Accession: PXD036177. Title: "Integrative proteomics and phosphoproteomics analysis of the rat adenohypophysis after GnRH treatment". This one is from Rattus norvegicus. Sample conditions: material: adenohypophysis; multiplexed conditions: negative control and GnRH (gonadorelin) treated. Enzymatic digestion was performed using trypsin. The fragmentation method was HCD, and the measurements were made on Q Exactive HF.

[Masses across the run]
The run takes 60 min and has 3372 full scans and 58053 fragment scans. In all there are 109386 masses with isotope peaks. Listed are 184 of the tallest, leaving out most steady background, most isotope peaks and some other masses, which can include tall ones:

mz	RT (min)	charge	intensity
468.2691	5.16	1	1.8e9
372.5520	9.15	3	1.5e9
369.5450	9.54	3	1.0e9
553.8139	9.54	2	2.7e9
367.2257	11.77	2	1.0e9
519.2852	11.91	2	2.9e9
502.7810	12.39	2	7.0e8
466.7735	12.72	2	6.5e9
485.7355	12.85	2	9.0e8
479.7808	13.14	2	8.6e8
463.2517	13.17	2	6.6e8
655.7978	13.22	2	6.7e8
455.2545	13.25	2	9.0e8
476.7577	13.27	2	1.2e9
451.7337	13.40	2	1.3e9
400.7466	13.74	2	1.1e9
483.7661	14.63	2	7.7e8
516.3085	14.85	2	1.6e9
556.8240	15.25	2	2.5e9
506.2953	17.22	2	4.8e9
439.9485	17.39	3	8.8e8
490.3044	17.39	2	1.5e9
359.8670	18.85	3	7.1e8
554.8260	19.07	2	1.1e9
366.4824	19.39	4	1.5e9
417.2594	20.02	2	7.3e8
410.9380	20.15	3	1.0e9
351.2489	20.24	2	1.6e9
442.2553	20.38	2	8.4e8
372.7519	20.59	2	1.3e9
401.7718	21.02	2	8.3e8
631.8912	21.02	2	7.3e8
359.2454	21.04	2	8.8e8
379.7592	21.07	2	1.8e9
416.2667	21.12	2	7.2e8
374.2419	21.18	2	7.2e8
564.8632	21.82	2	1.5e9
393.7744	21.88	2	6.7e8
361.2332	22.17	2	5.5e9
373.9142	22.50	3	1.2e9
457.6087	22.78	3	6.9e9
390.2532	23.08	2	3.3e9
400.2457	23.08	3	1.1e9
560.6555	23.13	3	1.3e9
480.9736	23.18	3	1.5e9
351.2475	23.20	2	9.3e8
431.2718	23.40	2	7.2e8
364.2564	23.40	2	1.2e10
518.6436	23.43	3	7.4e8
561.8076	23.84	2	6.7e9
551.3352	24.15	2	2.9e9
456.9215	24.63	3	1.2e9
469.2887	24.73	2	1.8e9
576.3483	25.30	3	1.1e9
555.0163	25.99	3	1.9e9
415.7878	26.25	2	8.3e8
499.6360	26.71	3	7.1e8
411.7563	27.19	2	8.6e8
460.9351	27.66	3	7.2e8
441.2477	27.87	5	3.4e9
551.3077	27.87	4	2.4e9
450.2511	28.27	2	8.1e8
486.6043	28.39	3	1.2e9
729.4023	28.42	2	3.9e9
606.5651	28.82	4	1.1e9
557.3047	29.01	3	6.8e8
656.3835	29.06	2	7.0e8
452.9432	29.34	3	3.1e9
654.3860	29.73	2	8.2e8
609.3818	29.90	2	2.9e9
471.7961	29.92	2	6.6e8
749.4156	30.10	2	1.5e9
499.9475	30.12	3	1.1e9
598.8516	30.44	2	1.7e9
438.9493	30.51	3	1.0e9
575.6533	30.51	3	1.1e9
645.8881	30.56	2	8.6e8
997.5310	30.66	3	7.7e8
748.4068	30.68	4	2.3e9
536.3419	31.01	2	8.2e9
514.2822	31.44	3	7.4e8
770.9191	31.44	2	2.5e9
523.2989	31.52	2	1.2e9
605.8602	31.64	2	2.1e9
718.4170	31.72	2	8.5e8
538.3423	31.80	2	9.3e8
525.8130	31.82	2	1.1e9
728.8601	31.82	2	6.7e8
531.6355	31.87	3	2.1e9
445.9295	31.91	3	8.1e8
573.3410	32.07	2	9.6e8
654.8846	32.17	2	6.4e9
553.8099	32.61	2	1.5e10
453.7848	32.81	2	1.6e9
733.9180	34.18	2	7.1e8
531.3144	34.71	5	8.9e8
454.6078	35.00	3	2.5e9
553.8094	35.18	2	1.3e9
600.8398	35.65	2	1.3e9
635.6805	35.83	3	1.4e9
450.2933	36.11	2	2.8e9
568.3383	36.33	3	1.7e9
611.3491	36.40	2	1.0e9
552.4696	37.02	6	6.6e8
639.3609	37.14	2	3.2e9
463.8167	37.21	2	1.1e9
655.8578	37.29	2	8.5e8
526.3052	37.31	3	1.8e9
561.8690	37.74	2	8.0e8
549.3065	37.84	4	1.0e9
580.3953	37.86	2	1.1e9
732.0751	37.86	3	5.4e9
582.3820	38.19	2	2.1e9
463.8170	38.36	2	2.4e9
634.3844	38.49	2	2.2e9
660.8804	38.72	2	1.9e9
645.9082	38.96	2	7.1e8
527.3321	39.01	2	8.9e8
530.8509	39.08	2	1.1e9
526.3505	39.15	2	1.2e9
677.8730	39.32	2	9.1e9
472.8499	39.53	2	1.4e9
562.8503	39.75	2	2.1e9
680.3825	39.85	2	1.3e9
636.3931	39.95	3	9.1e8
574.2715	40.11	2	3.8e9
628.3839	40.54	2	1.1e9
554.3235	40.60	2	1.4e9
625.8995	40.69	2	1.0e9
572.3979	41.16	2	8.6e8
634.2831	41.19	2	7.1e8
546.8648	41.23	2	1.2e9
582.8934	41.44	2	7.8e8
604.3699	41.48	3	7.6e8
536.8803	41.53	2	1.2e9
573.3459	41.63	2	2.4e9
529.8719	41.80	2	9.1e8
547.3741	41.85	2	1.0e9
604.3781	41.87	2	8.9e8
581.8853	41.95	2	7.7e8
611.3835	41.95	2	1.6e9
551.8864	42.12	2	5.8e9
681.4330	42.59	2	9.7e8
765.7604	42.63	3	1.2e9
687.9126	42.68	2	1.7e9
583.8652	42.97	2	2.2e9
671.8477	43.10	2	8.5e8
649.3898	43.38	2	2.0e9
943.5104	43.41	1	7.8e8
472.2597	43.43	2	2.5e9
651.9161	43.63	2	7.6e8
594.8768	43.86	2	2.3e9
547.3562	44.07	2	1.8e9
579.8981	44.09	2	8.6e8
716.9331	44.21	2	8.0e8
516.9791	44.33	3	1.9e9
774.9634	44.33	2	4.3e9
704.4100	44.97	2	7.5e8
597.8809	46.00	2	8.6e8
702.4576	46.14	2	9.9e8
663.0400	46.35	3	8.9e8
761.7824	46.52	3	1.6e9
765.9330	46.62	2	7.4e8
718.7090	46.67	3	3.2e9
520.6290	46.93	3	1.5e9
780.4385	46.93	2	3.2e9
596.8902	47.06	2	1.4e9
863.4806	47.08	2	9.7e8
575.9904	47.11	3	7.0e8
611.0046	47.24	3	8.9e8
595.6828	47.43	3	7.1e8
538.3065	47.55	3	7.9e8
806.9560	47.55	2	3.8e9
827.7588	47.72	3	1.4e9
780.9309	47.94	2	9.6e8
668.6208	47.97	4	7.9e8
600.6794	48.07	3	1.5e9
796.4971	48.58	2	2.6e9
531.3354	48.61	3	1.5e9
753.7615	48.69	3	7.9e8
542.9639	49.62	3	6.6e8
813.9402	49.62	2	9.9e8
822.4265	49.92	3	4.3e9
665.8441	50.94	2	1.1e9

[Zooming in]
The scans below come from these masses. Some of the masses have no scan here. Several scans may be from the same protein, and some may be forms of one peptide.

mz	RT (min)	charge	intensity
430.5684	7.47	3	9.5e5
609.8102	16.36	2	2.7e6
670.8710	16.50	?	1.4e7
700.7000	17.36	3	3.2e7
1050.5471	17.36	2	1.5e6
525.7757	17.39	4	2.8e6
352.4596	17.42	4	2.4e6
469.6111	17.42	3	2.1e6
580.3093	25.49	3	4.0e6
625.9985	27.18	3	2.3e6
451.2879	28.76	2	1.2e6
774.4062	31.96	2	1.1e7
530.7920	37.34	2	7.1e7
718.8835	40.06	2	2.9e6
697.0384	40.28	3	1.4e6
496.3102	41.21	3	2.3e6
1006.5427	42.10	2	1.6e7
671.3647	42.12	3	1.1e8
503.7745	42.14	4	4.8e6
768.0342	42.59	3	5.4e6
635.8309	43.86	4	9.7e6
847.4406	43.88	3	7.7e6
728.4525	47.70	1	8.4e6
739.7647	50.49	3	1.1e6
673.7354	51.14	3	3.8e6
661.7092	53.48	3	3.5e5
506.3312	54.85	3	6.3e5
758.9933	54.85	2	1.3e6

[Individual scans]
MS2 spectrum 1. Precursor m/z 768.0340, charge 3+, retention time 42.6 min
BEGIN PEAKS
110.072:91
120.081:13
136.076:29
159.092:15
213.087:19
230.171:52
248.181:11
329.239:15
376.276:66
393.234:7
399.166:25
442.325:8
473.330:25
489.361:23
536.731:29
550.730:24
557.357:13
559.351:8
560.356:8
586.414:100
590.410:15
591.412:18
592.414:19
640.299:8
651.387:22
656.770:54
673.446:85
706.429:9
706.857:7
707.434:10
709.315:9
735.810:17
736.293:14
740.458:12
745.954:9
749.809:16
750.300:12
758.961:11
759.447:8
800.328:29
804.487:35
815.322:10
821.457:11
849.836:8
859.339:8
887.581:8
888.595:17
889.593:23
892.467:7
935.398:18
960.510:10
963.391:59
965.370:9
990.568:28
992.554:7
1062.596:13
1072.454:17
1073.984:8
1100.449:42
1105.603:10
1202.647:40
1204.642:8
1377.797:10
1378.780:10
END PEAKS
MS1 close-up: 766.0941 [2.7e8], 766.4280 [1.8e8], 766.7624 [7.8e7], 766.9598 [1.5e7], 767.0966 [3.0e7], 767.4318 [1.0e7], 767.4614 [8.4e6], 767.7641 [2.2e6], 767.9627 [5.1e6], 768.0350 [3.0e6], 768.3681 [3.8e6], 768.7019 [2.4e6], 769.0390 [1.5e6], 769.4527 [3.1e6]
Ranked matches:
- [TMT6plex]-YSC[Carbamidomethyl]C[Carbamidomethyl]YHPDWMSPIK[TMT6plex]: very high, 99%
From: Immunoglobulin superfamily member 1 (Igsf1, Q925N6)
Assignments:
Imm-H: 110.072
Imm-Y: 136.076
Imm-W: 159.092
internal-PD: 213.087
cleaved tag: 230.171
y1: 376.276
b1: 393.234
internal-PDW: 399.166
y2: 489.361
b6^2: 550.730
y3: 586.414
b3: 640.299
b8^2: 656.770
y4: 673.446
b9^2: 749.809
b4: 800.328
y5: 804.487
b11-H2O^2: 849.836
a5: 935.398
b5: 963.391
y6: 990.568
a6: 1072.454
b6: 1100.449
y7: 1105.603
y8: 1202.647

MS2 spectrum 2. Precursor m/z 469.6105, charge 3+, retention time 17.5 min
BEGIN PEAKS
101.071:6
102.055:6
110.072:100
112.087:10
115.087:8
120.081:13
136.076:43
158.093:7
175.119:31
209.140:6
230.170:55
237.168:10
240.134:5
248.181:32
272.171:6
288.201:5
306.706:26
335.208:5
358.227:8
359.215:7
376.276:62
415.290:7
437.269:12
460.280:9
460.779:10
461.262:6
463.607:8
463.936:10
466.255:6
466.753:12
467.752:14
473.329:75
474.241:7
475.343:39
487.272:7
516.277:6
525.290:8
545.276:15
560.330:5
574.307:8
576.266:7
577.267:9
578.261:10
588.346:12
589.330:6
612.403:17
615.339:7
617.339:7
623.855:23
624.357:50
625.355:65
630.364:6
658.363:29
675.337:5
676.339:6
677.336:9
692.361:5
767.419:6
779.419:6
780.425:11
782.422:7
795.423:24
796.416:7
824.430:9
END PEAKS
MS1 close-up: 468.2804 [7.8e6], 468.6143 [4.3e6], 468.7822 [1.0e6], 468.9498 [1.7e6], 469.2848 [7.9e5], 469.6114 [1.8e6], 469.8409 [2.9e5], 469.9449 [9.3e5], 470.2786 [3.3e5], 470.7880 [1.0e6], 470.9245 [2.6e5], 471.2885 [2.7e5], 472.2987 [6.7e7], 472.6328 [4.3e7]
Ranked matches:
- [TMT6plex]-EDALHHVK[TMT6plex]: very high, 99%
From: A-kinase anchor protein 13 (Akap13, F1M3G7)
Assignments:
Imm-E: 102.055
Imm-H: 110.072
cleaved tag: 230.170
y3^2: 306.706
b1: 359.215
y1: 376.276
parent-H2O^3: 463.607
parent-NH3^3: 463.936
b2: 474.241
y2: 475.343
b7^2: 516.277
b3: 545.276
y3: 612.403
a4: 630.364
b4: 658.363
b5: 795.423

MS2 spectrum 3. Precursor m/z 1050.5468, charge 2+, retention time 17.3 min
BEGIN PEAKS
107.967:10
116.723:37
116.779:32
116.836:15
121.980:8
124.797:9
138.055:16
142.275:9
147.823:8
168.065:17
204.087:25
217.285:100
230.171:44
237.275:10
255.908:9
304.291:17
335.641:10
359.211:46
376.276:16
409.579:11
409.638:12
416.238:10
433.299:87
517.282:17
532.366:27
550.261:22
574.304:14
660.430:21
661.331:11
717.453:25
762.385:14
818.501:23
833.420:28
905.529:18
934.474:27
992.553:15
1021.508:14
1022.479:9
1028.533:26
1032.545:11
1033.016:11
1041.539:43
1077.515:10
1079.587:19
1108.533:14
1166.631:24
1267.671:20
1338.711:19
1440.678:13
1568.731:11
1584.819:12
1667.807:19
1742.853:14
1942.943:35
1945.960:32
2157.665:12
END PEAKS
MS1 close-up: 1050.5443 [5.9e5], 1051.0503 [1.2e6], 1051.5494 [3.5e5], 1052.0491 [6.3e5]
Ranked matches:
- [TMT6plex]-EGTGSTATSSSSTGGAVGK[TMT6plex]: very high, 99%
From: Eukaryotic translation initiation factor 3 subunit H (Eif3h, Q6P9U8)
Assignments:
cleaved tag: 230.171
b1: 359.211
y1: 376.276
b2: 416.238
y2: 433.299
b3: 517.282
y3: 532.366
b4: 574.304
y5: 660.430
b5: 661.331
y6: 717.453
b6: 762.385
y7: 818.501
b7: 833.420
y8: 905.529
b8: 934.474
y9: 992.553
b9: 1021.508
parent-H2O^2: 1041.539
y10: 1079.587
b10: 1108.533
y11: 1166.631
y12: 1267.671
y13: 1338.711
b14: 1440.678
b16: 1568.731
b17: 1667.807

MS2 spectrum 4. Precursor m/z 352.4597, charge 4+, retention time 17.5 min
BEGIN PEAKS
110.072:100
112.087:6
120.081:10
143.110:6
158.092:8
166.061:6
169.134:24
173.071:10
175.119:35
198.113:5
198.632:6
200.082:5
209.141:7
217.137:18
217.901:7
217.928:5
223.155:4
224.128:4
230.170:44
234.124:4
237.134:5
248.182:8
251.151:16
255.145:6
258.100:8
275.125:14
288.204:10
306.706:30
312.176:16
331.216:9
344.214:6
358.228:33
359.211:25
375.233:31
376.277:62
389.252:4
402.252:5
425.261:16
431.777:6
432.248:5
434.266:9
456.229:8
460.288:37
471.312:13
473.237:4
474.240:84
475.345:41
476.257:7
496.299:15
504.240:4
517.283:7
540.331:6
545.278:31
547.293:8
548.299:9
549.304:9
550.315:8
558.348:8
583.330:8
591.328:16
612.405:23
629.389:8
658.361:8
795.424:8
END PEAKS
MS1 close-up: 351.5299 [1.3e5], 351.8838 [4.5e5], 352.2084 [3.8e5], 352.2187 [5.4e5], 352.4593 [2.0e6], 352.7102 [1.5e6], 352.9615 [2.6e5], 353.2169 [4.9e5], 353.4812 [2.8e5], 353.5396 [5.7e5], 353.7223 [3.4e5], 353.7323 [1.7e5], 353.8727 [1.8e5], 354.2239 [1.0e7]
Same neutral mass as scan 2, in a different charge state and at about the same time. The peaks in common include scan 2's b2, b3, b4, b5, y1, y2, y3 and y3^2.
Ranked matches:
- [TMT6plex]-EDALHHVK[TMT6plex]: very high, 99%
From: A-kinase anchor protein 13 (Akap13, F1M3G7)
Assignments:
Imm-H: 110.072
internal-HV-CO: 209.141
internal-LH-CO: 223.155
cleaved tag: 230.170
internal-HV: 237.134
internal-LH: 251.151
internal-HH: 275.125
y3^2: 306.706
a1: 331.216
b1: 359.211
y4^2: 375.233
y1: 376.277
y5^2: 431.777
b2-H2O: 456.229
b2: 474.240
y2: 475.345
a3: 517.283
b3: 545.278
y3: 612.405
b4: 658.361
b5: 795.424

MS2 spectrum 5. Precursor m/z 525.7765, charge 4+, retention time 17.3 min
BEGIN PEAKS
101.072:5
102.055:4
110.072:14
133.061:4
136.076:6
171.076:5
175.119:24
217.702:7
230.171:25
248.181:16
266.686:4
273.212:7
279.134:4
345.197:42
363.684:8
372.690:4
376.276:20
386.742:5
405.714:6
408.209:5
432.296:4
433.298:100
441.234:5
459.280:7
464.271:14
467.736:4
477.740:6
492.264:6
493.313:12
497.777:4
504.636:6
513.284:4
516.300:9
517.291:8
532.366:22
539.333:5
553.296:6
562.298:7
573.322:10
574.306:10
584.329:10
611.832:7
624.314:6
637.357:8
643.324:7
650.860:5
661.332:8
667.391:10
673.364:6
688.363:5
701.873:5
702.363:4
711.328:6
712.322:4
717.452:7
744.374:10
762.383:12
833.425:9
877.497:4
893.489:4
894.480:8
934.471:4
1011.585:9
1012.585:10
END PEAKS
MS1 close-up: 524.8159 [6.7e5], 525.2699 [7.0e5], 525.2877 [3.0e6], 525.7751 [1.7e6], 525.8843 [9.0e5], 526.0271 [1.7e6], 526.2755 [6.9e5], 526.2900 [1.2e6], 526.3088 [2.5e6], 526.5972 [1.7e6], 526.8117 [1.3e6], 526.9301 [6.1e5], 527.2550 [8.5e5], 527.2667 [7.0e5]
The same neutral mass as scan 3, at another charge and at about the same time. Recurring here: that scan's b5, b6, b7, b8, y1, y2, y3 and y6.
Ranked matches:
- [TMT6plex]-EGTGSTATSSSSTGGAVGK[TMT6plex]: very high, 99%
From: Eukaryotic translation initiation factor 3 subunit H (Eif3h, Q6P9U8)
Assignments:
Imm-E: 102.055
cleaved tag: 230.171
y3^2: 266.686
y1: 376.276
y2: 433.298
b3: 517.291
y3: 532.366
b4: 574.306
b5-H2O: 643.324
b5: 661.332
y6: 717.452
b6-H2O: 744.374
b6: 762.383
b7: 833.425
b8: 934.471

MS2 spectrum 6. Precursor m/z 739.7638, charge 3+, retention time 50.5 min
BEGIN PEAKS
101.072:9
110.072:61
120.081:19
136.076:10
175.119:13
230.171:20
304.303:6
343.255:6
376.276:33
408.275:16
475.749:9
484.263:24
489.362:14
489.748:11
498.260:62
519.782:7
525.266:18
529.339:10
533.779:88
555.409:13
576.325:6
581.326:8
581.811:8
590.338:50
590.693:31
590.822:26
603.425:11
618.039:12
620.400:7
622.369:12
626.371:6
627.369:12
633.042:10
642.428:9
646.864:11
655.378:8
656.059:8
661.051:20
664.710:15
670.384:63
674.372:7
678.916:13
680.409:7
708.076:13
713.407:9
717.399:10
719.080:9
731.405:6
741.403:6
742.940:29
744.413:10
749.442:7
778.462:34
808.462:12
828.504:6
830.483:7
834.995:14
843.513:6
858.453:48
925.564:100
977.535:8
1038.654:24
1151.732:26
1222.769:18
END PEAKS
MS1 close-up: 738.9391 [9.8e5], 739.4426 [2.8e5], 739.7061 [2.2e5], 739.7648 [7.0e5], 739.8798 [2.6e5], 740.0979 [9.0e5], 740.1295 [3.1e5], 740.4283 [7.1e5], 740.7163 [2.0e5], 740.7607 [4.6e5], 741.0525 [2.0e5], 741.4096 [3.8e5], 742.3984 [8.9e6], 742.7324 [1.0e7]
Ranked matches:
- [TMT6plex]-EIGNTNHALLPWLLLQR: very high, 98%
From: tRNA (uracil-5-)-methyltransferase homolog A (Trmt2a, A6JSH8)
Assignments:
Imm-Q: 101.072
Imm-H: 110.072
y1: 175.119
cleaved tag: 230.171
b7-NH3^2: 489.748
b7^2: 498.260
b8-NH3^2: 525.266
b8^2: 533.779
b9-NH3^2: 581.811
y5: 642.428
b10^2: 646.864
b5: 744.413
y6: 828.504
b6: 858.453
y7: 925.564
y8: 1038.654
y9: 1151.732
y10: 1222.769
Apparently also in the isolation window: [TMT6plex]-EMLAGC[Carbamidomethyl]GAGTC[Carbamidomethyl]QVIVTTPMEMLK[TMT6plex] (4+, m/z 739.63): y1 376.276, y2 489.362, y3 620.400, b4 674.372, y4 749.442, y6 977.535

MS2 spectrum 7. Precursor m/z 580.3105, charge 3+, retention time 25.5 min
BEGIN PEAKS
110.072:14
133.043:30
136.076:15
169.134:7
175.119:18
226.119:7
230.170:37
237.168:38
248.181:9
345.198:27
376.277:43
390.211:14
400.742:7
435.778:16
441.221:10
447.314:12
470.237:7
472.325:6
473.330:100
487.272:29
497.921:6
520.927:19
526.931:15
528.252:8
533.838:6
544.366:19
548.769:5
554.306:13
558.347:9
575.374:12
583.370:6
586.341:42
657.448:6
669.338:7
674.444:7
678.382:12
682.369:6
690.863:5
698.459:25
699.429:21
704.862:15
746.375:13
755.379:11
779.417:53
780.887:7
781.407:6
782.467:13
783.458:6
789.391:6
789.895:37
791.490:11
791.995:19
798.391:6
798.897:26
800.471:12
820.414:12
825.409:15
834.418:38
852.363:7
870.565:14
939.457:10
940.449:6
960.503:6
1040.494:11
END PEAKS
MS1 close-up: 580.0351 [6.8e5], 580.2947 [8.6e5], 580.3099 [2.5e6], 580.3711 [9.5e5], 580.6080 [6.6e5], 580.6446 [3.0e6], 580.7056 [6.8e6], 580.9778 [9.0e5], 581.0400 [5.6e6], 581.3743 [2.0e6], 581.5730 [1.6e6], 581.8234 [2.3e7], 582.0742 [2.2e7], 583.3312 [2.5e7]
Ranked matches:
- [TMT6plex]-EQVLTC[Carbamidomethyl]PQLHER: very high, 99%
From: Chromodomain-helicase-DNA-binding protein 6 (Chd6, D3ZA12)
Assignments:
Imm-H: 110.072
Imm-C(cam): 133.043
y1: 175.119
cleaved tag: 230.170
y6^2: 390.211
y3: 441.221
b2: 487.272
y4: 554.306
a3: 558.347
b3: 586.341
y5: 682.369
y11^2: 690.863
b4: 699.429
y6: 779.417
b5-H2O: 782.467
b5: 800.471
y7: 939.457
b6: 960.503
y8: 1040.494

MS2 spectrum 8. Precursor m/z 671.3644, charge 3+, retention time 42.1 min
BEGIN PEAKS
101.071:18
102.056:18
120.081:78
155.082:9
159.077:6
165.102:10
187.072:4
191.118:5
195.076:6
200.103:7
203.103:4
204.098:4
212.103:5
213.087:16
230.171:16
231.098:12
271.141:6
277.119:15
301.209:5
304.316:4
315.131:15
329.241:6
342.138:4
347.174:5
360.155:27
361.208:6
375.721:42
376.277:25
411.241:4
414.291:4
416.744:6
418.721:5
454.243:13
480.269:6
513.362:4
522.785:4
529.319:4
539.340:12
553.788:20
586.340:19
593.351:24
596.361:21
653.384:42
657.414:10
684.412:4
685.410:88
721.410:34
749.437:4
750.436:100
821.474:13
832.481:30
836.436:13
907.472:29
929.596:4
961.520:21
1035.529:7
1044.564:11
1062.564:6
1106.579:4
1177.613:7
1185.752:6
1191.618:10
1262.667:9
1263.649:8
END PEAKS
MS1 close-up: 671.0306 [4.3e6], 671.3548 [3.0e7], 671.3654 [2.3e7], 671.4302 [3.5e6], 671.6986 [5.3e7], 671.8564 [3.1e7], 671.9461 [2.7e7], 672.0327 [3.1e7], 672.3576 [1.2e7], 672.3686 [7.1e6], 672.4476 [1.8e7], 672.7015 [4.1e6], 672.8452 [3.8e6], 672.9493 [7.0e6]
Ranked matches:
- [TMT6plex]-VAEGVFETEAPGGYK[TMT6plex]: very high, 99%
From: Glyoxalase domain-containing protein 4 (Glod4, Q5I0D1)
Assignments:
Imm-E: 102.056
Imm-F: 120.081
internal-PG: 155.082
internal-EG-CO: 159.077
internal-EG: 187.072
internal-ET-CO: 203.103
internal-PGG: 212.103
internal-ET-H2O: 213.087
cleaved tag: 230.171
internal-ET: 231.098
internal-FE: 277.119
b1: 329.241
y5^2: 375.721
y1: 376.277
y6^2: 411.241
b3: 529.319
y2: 539.340
b4: 586.340
y3: 596.361
y4: 653.384
a5: 657.414
b5: 685.410
y5: 750.436
y6: 821.474
b6: 832.481
b7: 961.520
b8-H2O: 1044.564
b8: 1062.564
b9: 1191.618

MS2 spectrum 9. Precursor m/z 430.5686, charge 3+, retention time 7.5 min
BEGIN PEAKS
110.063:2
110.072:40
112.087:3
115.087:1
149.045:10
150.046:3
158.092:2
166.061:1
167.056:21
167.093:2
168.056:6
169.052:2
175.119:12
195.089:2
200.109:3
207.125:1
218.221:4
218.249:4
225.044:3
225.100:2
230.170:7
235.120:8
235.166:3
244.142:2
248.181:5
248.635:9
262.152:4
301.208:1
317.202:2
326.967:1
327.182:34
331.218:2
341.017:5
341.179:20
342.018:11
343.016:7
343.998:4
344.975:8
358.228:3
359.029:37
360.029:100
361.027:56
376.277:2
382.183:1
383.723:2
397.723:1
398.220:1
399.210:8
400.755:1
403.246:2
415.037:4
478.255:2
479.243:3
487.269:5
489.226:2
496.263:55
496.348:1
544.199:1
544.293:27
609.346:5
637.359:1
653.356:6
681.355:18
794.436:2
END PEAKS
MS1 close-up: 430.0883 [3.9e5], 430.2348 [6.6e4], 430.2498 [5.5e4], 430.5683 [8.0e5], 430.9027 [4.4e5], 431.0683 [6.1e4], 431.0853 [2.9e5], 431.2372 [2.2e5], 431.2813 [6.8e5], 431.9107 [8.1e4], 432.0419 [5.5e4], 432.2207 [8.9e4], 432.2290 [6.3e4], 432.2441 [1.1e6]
Ranked matches:
- [TMT6plex]-QEGHLPHSR: very high, 99%
From: F-box/WD repeat-containing protein 8 (Fbxw8, P0DL28)
Assignments:
Imm-H: 110.072
Imm-R-NH3: 112.087
y1-NH3: 158.092
y1: 175.119
y3^2: 200.109
cleaved tag: 230.170
y2-H2O: 244.142
y4^2: 248.635
y2: 262.152
b4^2: 341.179
b1: 358.228
y3-NH3: 382.183
b5^2: 397.723
y3: 399.210
y4-H2O: 478.255
b2: 487.269
y4: 496.263
b3: 544.293
y5: 609.346
a4: 653.356
b4: 681.355
b5: 794.436

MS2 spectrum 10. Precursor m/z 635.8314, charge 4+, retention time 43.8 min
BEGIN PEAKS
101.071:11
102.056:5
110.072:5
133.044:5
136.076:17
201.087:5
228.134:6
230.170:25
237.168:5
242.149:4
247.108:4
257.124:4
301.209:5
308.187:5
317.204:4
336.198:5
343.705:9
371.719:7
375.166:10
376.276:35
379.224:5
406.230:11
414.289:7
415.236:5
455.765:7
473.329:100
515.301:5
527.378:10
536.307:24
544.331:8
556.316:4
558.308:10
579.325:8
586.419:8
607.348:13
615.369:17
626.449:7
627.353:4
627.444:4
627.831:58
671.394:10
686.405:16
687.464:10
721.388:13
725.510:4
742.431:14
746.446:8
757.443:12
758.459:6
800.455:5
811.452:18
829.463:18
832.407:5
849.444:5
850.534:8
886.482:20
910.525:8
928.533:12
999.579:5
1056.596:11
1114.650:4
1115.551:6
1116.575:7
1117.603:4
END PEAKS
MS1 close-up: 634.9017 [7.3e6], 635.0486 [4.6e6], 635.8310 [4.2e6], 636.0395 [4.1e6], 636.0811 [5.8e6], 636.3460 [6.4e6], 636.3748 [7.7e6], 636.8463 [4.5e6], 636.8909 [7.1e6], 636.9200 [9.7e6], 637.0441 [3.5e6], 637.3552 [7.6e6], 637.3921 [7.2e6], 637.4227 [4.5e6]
Ranked matches:
- [TMT6plex]-VSQAAAELQQYC[Carbamidomethyl]IQNAC[Carbamidomethyl]K[TMT6plex]: very high, 99%
From: Guanine nucleotide-binding protein subunit gamma (Gng10, Q3KRE3)
Assignments:
Imm-Q: 101.071
Imm-E: 102.056
Imm-C(cam): 133.044
Imm-Y: 136.076
cleaved tag: 230.170
y1: 376.276
y2: 536.307
b3: 544.331
y3: 607.348
b4: 615.369
b5: 686.405
y4: 721.388
b6: 757.443
y5: 849.444
b7: 886.482
b8: 999.579
Apparently also in the isolation window: [TMT6plex]-AEQLASVQYTLPK[TMT6plex] (3+, m/z 636.04): y2 473.329, b3 558.308, b4 671.394, y4 687.464, b5 742.431, b6 829.463, b7 928.533, b8 1056.596

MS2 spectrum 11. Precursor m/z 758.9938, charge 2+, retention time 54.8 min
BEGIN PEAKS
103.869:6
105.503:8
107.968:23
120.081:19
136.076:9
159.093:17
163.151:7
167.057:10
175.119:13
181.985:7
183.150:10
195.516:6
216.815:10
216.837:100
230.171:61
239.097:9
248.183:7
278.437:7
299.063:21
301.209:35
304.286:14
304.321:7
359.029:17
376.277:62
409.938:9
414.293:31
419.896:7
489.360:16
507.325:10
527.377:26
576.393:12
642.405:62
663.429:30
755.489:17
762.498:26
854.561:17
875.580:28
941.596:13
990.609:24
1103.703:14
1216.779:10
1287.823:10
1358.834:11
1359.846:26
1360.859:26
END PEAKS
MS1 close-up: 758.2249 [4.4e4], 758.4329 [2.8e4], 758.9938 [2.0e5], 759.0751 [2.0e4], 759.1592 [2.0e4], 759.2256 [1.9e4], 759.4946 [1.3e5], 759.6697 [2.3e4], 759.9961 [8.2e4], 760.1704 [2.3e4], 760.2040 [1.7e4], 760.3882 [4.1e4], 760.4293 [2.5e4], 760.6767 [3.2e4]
Ranked matches:
- [TMT6plex]-ALLDIVSSLK[TMT6plex]: very high, 99%
From: Acyl-CoA 6-desaturase (Fads2, Q9Z122)
Assignments:
cleaved tag: 230.171
b1: 301.209
y1: 376.277
b2: 414.293
y2: 489.360
b3: 527.377
y3: 576.393
b4: 642.405
y4: 663.429
b5: 755.489
y5: 762.498
b6: 854.561
y6: 875.580
b7: 941.596
y7: 990.609
y8: 1103.703
y9: 1216.779

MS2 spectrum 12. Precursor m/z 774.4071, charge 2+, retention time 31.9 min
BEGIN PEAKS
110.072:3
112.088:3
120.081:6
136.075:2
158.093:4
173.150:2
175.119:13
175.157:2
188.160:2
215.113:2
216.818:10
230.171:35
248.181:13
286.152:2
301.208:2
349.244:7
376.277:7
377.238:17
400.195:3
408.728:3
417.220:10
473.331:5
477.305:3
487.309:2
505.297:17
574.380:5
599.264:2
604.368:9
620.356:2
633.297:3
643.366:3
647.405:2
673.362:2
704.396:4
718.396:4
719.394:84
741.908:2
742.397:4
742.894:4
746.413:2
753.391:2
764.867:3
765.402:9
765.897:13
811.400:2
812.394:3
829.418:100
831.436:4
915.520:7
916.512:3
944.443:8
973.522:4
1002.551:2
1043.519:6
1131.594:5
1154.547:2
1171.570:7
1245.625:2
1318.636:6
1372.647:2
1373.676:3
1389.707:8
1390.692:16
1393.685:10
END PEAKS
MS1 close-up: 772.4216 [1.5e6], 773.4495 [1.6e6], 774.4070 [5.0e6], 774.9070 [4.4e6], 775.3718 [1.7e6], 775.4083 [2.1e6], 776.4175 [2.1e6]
Ranked matches:
- [TMT6plex]-FQVDPVSENAGR: very high, 99%
From: Solute carrier family 12 member 2 (Slc12a2, E9PTX9)
Assignments:
Imm-R-NH3: 112.088
Imm-F: 120.081
y1-NH3: 158.093
y1: 175.119
y2-NH3: 215.113
cleaved tag: 230.171
y3-NH3: 286.152
a1: 349.244
b1: 377.238
y4-NH3: 400.195
y4: 417.220
a2: 477.305
b2: 505.297
b3: 604.368
y6: 633.297
b4: 719.394
parent-H2O^2: 765.402
parent-NH3^2: 765.897
y8-H2O: 811.400
y8-NH3: 812.394
y8: 829.418
b6: 915.520
y9: 944.443
b7: 1002.551
y10: 1043.519
b8: 1131.594
y11-NH3: 1154.547
y11: 1171.570
b9: 1245.625
b11: 1373.676

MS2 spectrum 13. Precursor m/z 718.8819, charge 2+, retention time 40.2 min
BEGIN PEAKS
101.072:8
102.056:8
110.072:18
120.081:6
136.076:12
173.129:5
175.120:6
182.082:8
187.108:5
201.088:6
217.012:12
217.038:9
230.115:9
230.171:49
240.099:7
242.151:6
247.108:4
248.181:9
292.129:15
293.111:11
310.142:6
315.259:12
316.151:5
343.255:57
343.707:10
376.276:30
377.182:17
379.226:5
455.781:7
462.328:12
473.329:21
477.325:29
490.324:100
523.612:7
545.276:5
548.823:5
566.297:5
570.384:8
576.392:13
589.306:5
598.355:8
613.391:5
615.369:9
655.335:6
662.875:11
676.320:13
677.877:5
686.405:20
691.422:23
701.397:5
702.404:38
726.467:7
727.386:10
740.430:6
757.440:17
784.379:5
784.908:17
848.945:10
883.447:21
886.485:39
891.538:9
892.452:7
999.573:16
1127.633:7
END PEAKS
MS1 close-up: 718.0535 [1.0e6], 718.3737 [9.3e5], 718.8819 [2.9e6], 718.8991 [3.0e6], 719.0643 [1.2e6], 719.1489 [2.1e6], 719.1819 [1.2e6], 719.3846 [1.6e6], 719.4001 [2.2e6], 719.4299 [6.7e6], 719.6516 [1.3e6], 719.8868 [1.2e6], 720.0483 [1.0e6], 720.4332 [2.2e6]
Relative to scan 10, the neutral mass is about 1103.55 Da lighter. Shared peaks include scan 10's b4, b5, b6, b7 and b8.
Ranked matches:
- [TMT6plex]-VSQAAAELQQY: very high, 99%
From: Guanine nucleotide-binding protein subunit gamma (Gng10, Q3KRE3)
Assignments:
Imm-Q: 101.072
Imm-E: 102.056
Imm-Y: 136.076
y1: 182.082
cleaved tag: 230.171
y2-H2O: 292.129
y2-NH3: 293.111
y2: 310.142
b4: 615.369
b5: 686.405
b6: 757.440
b7: 886.485
b8: 999.573
b9: 1127.633

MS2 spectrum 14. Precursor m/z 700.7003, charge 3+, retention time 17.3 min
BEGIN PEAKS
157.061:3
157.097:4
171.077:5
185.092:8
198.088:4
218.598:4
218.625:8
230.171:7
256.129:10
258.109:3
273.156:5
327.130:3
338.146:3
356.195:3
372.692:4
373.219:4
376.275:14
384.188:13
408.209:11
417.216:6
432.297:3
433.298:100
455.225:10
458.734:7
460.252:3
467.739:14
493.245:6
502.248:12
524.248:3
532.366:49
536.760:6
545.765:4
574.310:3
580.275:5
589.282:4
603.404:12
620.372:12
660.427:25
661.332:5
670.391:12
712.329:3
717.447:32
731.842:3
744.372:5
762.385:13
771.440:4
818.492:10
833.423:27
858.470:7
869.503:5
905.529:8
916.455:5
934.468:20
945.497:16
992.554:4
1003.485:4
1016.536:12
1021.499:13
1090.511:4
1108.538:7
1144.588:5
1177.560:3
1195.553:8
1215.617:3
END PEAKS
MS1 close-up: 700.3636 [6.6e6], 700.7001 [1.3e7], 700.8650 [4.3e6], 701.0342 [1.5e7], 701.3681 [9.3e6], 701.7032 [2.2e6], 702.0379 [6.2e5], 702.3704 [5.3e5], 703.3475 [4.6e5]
The same neutral mass as scan 3, in a different charge state and at about the same time. The peaks in common include scan 3's y1, y2, y3, y5, y6, y7, y8 and y9.
Ranked matches:
- [TMT6plex]-EGTGSTATSSSSTGGAVGK[TMT6plex]: very high, 99%
From: Eukaryotic translation initiation factor 3 subunit H (Eif3h, Q6P9U8)
Assignments:
internal-VG: 157.097
cleaved tag: 230.171
y1: 376.275
y2: 433.298
y3: 532.366
b4: 574.310
y4: 603.404
y5: 660.427
b5: 661.332
y6: 717.447
b6-H2O: 744.372
b6: 762.385
y7: 818.492
b7: 833.423
y8: 905.529
b8-H2O: 916.455
b8: 934.468
y9: 992.554
b9-H2O: 1003.485
b9: 1021.499
b10-H2O: 1090.511
b10: 1108.538
b11-H2O: 1177.560
b11: 1195.553

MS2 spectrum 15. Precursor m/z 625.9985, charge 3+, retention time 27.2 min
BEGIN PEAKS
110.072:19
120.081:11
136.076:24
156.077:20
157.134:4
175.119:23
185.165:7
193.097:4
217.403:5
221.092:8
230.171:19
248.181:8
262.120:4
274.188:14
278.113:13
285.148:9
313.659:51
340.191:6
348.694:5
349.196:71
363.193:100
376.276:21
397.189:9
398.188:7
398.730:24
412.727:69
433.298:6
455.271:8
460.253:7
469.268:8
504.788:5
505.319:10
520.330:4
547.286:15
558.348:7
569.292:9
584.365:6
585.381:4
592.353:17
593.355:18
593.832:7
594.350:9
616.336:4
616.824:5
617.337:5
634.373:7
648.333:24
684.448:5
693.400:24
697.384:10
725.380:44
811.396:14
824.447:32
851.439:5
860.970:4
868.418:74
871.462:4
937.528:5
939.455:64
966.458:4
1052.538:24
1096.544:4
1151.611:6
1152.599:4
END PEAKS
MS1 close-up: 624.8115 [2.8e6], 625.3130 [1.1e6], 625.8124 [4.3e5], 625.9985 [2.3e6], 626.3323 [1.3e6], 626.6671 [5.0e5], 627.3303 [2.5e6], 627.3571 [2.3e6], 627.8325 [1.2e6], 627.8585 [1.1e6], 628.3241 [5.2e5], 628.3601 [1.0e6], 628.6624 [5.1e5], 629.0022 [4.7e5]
Ranked matches:
- [TMT6plex]-SHDGVVIAGYTSGEVR: very high, 99%
From: F-box/WD repeat-containing protein 8 (Fbxw8, P0DL28)
Assignments:
Imm-H: 110.072
Imm-Y: 136.076
y1: 175.119
internal-GY-CO: 193.097
internal-GY: 221.092
cleaved tag: 230.171
y2: 274.188
b3^2: 285.148
b4^2: 313.659
b5^2: 363.193
b6^2: 412.727
y4: 460.253
b7^2: 469.268
b8^2: 504.788
y5: 547.286
b3: 569.292
y6: 648.333
a5: 697.384
b5: 725.380
y7: 811.396
b6: 824.447
b15^2: 851.439
y8: 868.418
b7: 937.528
y9: 939.455
y10: 1052.538
y11: 1151.611

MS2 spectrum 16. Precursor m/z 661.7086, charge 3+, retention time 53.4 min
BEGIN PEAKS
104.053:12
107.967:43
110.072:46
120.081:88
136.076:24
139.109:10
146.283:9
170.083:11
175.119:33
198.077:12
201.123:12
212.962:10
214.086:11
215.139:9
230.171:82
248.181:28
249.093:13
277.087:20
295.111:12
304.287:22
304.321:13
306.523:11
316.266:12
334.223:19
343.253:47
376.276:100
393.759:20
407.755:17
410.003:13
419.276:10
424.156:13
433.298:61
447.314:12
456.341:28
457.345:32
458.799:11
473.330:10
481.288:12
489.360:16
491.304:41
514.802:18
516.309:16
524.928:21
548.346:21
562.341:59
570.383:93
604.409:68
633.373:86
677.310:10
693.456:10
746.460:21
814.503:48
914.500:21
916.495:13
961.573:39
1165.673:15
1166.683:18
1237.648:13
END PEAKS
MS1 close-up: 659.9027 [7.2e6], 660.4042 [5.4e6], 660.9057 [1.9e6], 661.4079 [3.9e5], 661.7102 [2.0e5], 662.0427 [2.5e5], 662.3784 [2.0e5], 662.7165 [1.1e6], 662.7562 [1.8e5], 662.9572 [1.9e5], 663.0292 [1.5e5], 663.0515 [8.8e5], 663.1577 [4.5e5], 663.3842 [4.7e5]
Ranked matches:
- [TMT6plex]-ILNPFFM[Oxidation]EIAADK[TMT6plex]: very high, 99%
From: CMP-N-acetylneuraminate-beta-galactosamide-alpha-2,3-sialyltransferase 4 (St3gal4, P61131)
Assignments:
Imm-M: 104.053
Imm-F: 120.081
cleaved tag: 230.171
internal-M[Oxidation]E: 277.087
internal-FM[Oxidation]: 295.111
b1: 343.253
y1: 376.276
internal-FM[Oxidation]E: 424.156
b2: 456.341
y2: 491.304
y3: 562.341
b3: 570.383
y4: 633.373
y5: 746.460
b5: 814.503
b6: 961.573
b8: 1237.648

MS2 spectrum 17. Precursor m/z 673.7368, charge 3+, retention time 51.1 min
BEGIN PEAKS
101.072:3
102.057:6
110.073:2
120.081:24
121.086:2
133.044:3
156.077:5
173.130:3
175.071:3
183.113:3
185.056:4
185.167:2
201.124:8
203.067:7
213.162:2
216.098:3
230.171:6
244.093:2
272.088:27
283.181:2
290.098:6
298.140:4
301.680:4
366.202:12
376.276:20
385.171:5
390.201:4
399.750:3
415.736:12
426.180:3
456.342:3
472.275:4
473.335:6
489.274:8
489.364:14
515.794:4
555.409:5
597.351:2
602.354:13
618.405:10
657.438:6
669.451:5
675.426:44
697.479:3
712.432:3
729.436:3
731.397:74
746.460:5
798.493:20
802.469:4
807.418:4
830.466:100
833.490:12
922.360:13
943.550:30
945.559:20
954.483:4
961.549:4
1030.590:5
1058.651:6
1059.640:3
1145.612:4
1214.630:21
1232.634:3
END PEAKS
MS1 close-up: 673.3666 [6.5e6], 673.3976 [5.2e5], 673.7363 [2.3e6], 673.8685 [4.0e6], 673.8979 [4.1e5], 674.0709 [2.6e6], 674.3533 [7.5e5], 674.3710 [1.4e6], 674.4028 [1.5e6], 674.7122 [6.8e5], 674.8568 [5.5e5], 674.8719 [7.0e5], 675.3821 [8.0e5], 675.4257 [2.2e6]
Ranked matches:
- [TMT6plex]-ILVNEFLQSQELK[TMT6plex]: very high, 99%
From: LOC687105 protein (Arhgef16, B2GUW2)
Assignments:
Imm-Q: 101.072
Imm-F: 120.081
Imm-F M+1: 121.086
internal-LV-CO: 185.167
internal-LV: 213.162
internal-QS: 216.098
cleaved tag: 230.171
internal-NE: 244.093
y1: 376.276
internal-EFL: 390.201
b2: 456.342
y6-H2O^2: 472.275
y2: 489.364
b3: 555.409
y8-H2O^2: 602.354
y3: 618.405
b4: 669.451
y4-NH3: 729.436
y4: 746.460
b5: 798.493
y12-NH3^2: 830.466
y5: 833.490
y6-H2O: 943.550
b6: 945.559
y6: 961.549
b7: 1058.651

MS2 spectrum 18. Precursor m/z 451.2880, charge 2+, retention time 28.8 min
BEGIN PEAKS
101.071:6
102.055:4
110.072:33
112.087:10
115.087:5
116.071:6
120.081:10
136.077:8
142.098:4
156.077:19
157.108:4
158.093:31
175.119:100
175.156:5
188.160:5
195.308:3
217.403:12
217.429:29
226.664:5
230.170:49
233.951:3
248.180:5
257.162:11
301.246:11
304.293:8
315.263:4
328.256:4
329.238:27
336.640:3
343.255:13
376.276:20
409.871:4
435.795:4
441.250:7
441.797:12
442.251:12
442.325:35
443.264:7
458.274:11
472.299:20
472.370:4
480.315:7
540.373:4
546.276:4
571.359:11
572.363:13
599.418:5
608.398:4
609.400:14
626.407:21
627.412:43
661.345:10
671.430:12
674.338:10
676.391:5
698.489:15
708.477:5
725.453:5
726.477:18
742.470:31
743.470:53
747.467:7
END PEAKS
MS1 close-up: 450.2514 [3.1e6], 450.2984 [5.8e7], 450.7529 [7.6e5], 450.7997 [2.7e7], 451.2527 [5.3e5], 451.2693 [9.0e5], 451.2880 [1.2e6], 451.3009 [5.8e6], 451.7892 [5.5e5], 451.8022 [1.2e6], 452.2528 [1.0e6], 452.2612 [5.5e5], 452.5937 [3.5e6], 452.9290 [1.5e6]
Ranked matches: unknown

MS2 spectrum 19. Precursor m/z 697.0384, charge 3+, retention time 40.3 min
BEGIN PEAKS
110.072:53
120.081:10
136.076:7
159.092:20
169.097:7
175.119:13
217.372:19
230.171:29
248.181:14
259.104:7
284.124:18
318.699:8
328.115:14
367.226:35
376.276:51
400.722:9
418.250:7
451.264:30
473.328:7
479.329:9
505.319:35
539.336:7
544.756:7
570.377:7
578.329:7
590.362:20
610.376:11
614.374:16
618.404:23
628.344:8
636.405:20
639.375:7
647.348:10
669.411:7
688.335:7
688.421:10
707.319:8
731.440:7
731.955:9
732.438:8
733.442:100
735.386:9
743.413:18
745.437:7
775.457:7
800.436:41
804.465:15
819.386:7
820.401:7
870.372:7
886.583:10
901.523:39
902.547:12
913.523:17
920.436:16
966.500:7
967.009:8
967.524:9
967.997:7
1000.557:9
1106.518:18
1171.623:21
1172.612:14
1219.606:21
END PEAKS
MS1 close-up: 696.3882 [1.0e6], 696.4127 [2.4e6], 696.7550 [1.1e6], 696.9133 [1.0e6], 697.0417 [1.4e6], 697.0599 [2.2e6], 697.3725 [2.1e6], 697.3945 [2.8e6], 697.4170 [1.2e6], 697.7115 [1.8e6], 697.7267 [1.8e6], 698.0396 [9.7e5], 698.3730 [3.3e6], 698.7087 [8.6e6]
Ranked matches:
- [TMT6plex]-DNTQMTWIHPPYK[TMT6plex]: very high, 99%
From: Immunoglobulin superfamily member 1 (Igsf1, Q925N6)
Assignments:
Imm-H: 110.072
Imm-Y: 136.076
Imm-W: 159.092
cleaved tag: 230.171
y3^2: 318.699
y4^2: 367.226
y1: 376.276
y2: 539.336
b4: 688.335
y4: 733.442
b5: 819.386
b6: 920.436
b7: 1106.518
b8: 1219.606

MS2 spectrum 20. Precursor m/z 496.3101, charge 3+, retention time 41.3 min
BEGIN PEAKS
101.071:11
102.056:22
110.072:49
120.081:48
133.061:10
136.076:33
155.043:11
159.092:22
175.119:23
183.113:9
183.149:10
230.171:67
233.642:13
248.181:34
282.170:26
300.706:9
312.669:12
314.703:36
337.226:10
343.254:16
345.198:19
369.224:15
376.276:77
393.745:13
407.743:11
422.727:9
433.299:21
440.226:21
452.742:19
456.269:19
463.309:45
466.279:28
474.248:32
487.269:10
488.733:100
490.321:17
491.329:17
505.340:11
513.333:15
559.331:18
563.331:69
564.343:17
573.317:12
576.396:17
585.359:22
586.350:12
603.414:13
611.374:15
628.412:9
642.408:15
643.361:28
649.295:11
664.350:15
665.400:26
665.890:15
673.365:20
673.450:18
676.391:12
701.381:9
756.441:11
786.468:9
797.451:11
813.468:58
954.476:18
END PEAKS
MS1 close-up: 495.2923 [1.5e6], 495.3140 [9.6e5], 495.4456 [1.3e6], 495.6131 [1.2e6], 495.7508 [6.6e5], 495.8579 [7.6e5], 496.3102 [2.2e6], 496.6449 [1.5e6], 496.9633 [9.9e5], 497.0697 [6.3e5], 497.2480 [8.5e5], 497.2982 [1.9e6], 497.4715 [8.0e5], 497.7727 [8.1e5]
Ranked matches:
- [TMT6plex]-RLEWPLSK[TMT6plex]: very high, 98%
From: Glyoxalase domain-containing protein 4 (Glod4, Q5I0D1)
Assignments:
Imm-E: 102.056
Imm-W: 159.092
cleaved tag: 230.171
b3^2: 314.703
y4^2: 337.226
y1: 376.276
b4^2: 407.743
b5^2: 456.269
y2: 463.309
y3: 576.396
b3-NH3: 611.374
y4: 673.450
b4-NH3: 797.451
Apparently also in the isolation window: [TMT6plex]-LNEGLGLPPPPR (3+, m/z 496.96): y1 175.119, y3 369.224, y4 466.279, y5 563.331, b4 643.361, b6 813.468

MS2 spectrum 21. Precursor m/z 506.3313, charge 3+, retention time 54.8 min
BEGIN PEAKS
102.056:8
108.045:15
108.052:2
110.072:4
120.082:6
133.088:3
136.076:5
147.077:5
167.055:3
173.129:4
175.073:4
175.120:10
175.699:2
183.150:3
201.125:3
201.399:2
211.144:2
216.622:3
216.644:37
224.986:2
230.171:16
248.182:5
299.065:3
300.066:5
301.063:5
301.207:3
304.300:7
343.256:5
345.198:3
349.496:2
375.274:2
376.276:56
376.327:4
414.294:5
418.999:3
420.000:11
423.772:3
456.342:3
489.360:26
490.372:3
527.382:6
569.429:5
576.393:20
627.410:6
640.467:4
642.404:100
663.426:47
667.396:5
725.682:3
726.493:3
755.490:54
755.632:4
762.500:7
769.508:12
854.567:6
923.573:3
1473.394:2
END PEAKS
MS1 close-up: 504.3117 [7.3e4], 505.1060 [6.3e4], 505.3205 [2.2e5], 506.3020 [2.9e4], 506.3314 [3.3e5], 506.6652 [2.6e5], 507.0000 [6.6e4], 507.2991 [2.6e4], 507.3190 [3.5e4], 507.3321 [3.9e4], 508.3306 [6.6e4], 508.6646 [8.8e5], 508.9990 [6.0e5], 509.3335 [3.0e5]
Same neutral mass as scan 11, in a different charge state and at about the same time. The peaks in common include scan 11's b3, b4, b5, y1, y2, y3, y4 and y5.
Ranked matches:
- [TMT6plex]-ALLDIVSSLK[TMT6plex]: very high, 99%
From: Acyl-CoA 6-desaturase (Fads2, Q9Z122)
Assignments:
internal-SS-CO: 147.077
internal-SL-CO: 173.129
internal-SS: 175.073
internal-SL: 201.125
cleaved tag: 230.171
b1: 301.207
y1: 376.276
b2: 414.294
y2: 489.360
b3: 527.382
y3: 576.393
b4: 642.404
y4: 663.426
b5: 755.490
y5: 762.500
b7-H2O: 923.573

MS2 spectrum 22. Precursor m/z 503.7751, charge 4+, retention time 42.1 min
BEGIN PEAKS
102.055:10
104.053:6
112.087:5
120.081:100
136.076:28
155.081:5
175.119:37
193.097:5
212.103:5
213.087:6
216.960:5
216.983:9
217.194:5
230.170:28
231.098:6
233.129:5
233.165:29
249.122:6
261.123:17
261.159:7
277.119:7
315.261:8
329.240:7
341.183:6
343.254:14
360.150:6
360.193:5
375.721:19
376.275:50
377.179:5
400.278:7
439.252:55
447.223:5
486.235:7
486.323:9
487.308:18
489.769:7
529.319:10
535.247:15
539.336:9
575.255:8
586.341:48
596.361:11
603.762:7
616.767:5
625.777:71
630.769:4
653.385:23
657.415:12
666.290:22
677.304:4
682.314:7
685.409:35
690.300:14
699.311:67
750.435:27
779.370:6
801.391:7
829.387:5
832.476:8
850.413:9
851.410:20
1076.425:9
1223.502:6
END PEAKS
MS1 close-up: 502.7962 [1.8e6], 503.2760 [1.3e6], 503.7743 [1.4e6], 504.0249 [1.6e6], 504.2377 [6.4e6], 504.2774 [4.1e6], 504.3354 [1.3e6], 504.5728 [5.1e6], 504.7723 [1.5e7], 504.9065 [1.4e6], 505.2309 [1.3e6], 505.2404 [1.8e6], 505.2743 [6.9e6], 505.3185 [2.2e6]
The same neutral mass as scan 8, in a different charge state and at about the same time. Shared peaks include scan 8's b5, b6, y1, y2, y3, y4, y5 and y5^2.
Ranked matches:
- [TMT6plex]-VAEGVFETEAPGGYK[TMT6plex]: very high, 99%
From: Glyoxalase domain-containing protein 4 (Glod4, Q5I0D1)
Assignments:
Imm-E: 102.055
Imm-F: 120.081
Imm-Y: 136.076
internal-PGG: 212.103
cleaved tag: 230.170
b1: 329.240
y5^2: 375.721
y1: 376.275
b2: 400.278
b3: 529.319
y2: 539.336
b4: 586.341
y3: 596.361
y4: 653.385
a5: 657.415
b5: 685.409
y5: 750.435
b6: 832.476

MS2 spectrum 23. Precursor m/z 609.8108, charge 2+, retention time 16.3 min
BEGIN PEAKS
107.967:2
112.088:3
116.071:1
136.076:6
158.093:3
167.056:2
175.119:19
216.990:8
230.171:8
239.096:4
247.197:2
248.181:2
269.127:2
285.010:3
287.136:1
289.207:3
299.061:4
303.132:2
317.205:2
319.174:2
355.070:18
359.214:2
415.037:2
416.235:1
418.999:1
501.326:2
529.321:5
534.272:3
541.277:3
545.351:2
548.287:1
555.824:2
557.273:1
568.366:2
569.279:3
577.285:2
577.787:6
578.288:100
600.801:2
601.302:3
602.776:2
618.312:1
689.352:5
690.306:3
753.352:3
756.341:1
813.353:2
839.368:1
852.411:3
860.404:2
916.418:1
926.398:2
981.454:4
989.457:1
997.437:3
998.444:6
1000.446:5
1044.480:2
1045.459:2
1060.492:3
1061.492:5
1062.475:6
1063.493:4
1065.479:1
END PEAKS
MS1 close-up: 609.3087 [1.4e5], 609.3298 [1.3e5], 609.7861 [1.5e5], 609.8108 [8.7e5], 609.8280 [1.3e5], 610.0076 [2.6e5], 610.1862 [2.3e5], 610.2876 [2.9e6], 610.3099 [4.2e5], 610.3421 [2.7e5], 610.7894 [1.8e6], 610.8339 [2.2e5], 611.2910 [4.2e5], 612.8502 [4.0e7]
Ranked matches:
- [TMT6plex]-EGLPSC[Carbamidomethyl]GNR: high, 90%
From: A-kinase anchor protein 13 (Akap13, F1M3G7)
Assignments:
Imm-R-NH3: 112.088
y1-NH3: 158.093
y1: 175.119
cleaved tag: 230.171
b1: 359.214
b2: 416.235
a3: 501.326
b3: 529.321
parent-H2O^2: 600.801
parent-NH3^2: 601.302
y6: 690.306
y8: 860.404

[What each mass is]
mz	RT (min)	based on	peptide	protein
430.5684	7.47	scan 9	[TMT6plex]-QEGHLPHSR	Fbxw8
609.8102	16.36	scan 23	[TMT6plex]-EGLPSC[Carbamidomethyl]GNR	Akap13
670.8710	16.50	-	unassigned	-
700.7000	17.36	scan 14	[TMT6plex]-EGTGSTATSSSSTGGAVGK[TMT6plex]	Eif3h
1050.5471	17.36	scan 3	[TMT6plex]-EGTGSTATSSSSTGGAVGK[TMT6plex]	Eif3h
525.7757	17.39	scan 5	[TMT6plex]-EGTGSTATSSSSTGGAVGK[TMT6plex]	Eif3h
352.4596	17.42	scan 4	[TMT6plex]-EDALHHVK[TMT6plex]	Akap13
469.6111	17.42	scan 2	[TMT6plex]-EDALHHVK[TMT6plex]	Akap13
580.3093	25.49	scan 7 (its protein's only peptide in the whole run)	[TMT6plex]-EQVLTC[Carbamidomethyl]PQLHER	Chd6 (rests on one peptide)
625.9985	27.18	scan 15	[TMT6plex]-SHDGVVIAGYTSGEVR	Fbxw8
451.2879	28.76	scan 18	unassigned	-
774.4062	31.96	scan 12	[TMT6plex]-FQVDPVSENAGR	Slc12a2
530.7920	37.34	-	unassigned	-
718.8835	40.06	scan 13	[TMT6plex]-VSQAAAELQQY	Gng10
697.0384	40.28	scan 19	[TMT6plex]-DNTQMTWIHPPYK[TMT6plex]	Igsf1
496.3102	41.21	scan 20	[TMT6plex]-RLEWPLSK[TMT6plex]	Glod4
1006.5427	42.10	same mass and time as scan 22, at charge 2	[TMT6plex]-VAEGVFETEAPGGYK[TMT6plex]	Glod4
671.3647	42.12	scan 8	[TMT6plex]-VAEGVFETEAPGGYK[TMT6plex]	Glod4
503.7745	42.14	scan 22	[TMT6plex]-VAEGVFETEAPGGYK[TMT6plex]	Glod4
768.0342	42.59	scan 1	[TMT6plex]-YSC[Carbamidomethyl]C[Carbamidomethyl]YHPDWMSPIK[TMT6plex]	Igsf1
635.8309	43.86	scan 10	[TMT6plex]-VSQAAAELQQYC[Carbamidomethyl]IQNAC[Carbamidomethyl]K[TMT6plex]	Gng10
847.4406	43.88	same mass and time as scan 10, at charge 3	[TMT6plex]-VSQAAAELQQYC[Carbamidomethyl]IQNAC[Carbamidomethyl]K[TMT6plex]	Gng10
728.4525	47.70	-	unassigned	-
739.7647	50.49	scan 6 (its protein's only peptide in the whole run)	[TMT6plex]-EIGNTNHALLPWLLLQR	Trmt2a (rests on one peptide)
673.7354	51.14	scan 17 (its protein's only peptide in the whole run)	[TMT6plex]-ILVNEFLQSQELK[TMT6plex]	Arhgef16 (rests on one peptide)
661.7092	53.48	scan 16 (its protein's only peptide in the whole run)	[TMT6plex]-ILNPFFM[Oxidation]EIAADK[TMT6plex]	St3gal4 (rests on one peptide)
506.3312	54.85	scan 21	[TMT6plex]-ALLDIVSSLK[TMT6plex]	Fads2
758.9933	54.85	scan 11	[TMT6plex]-ALLDIVSSLK[TMT6plex]	Fads2

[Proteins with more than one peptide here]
- Scans 1 and 19: 2 peptides of Immunoglobulin superfamily member 1 (Igsf1, Q925N6). These scans cover residues 64-76 and 1020-1033 of its 1320 residues.
- Scans 2, 4 and 23: 2 peptides of A-kinase anchor protein 13 (Akap13, F1M3G7). These scans cover residues 401-409 and 1078-1085 of its 2760 residues.
- Scans 8, 20 and 22: 2 peptides of Glyoxalase domain-containing protein 4 (Glod4, Q5I0D1). These scans cover residues 102-124 of its 298 residues.
- Scans 9 and 15: 2 peptides of F-box/WD repeat-containing protein 8 (Fbxw8, P0DL28). These scans cover residues 160-168 and 216-231 of its 596 residues.
- Scans 10 and 13: 2 peptides of Guanine nucleotide-binding protein subunit gamma (Gng10, Q3KRE3). These scans cover residues 28-45 of its 68 residues.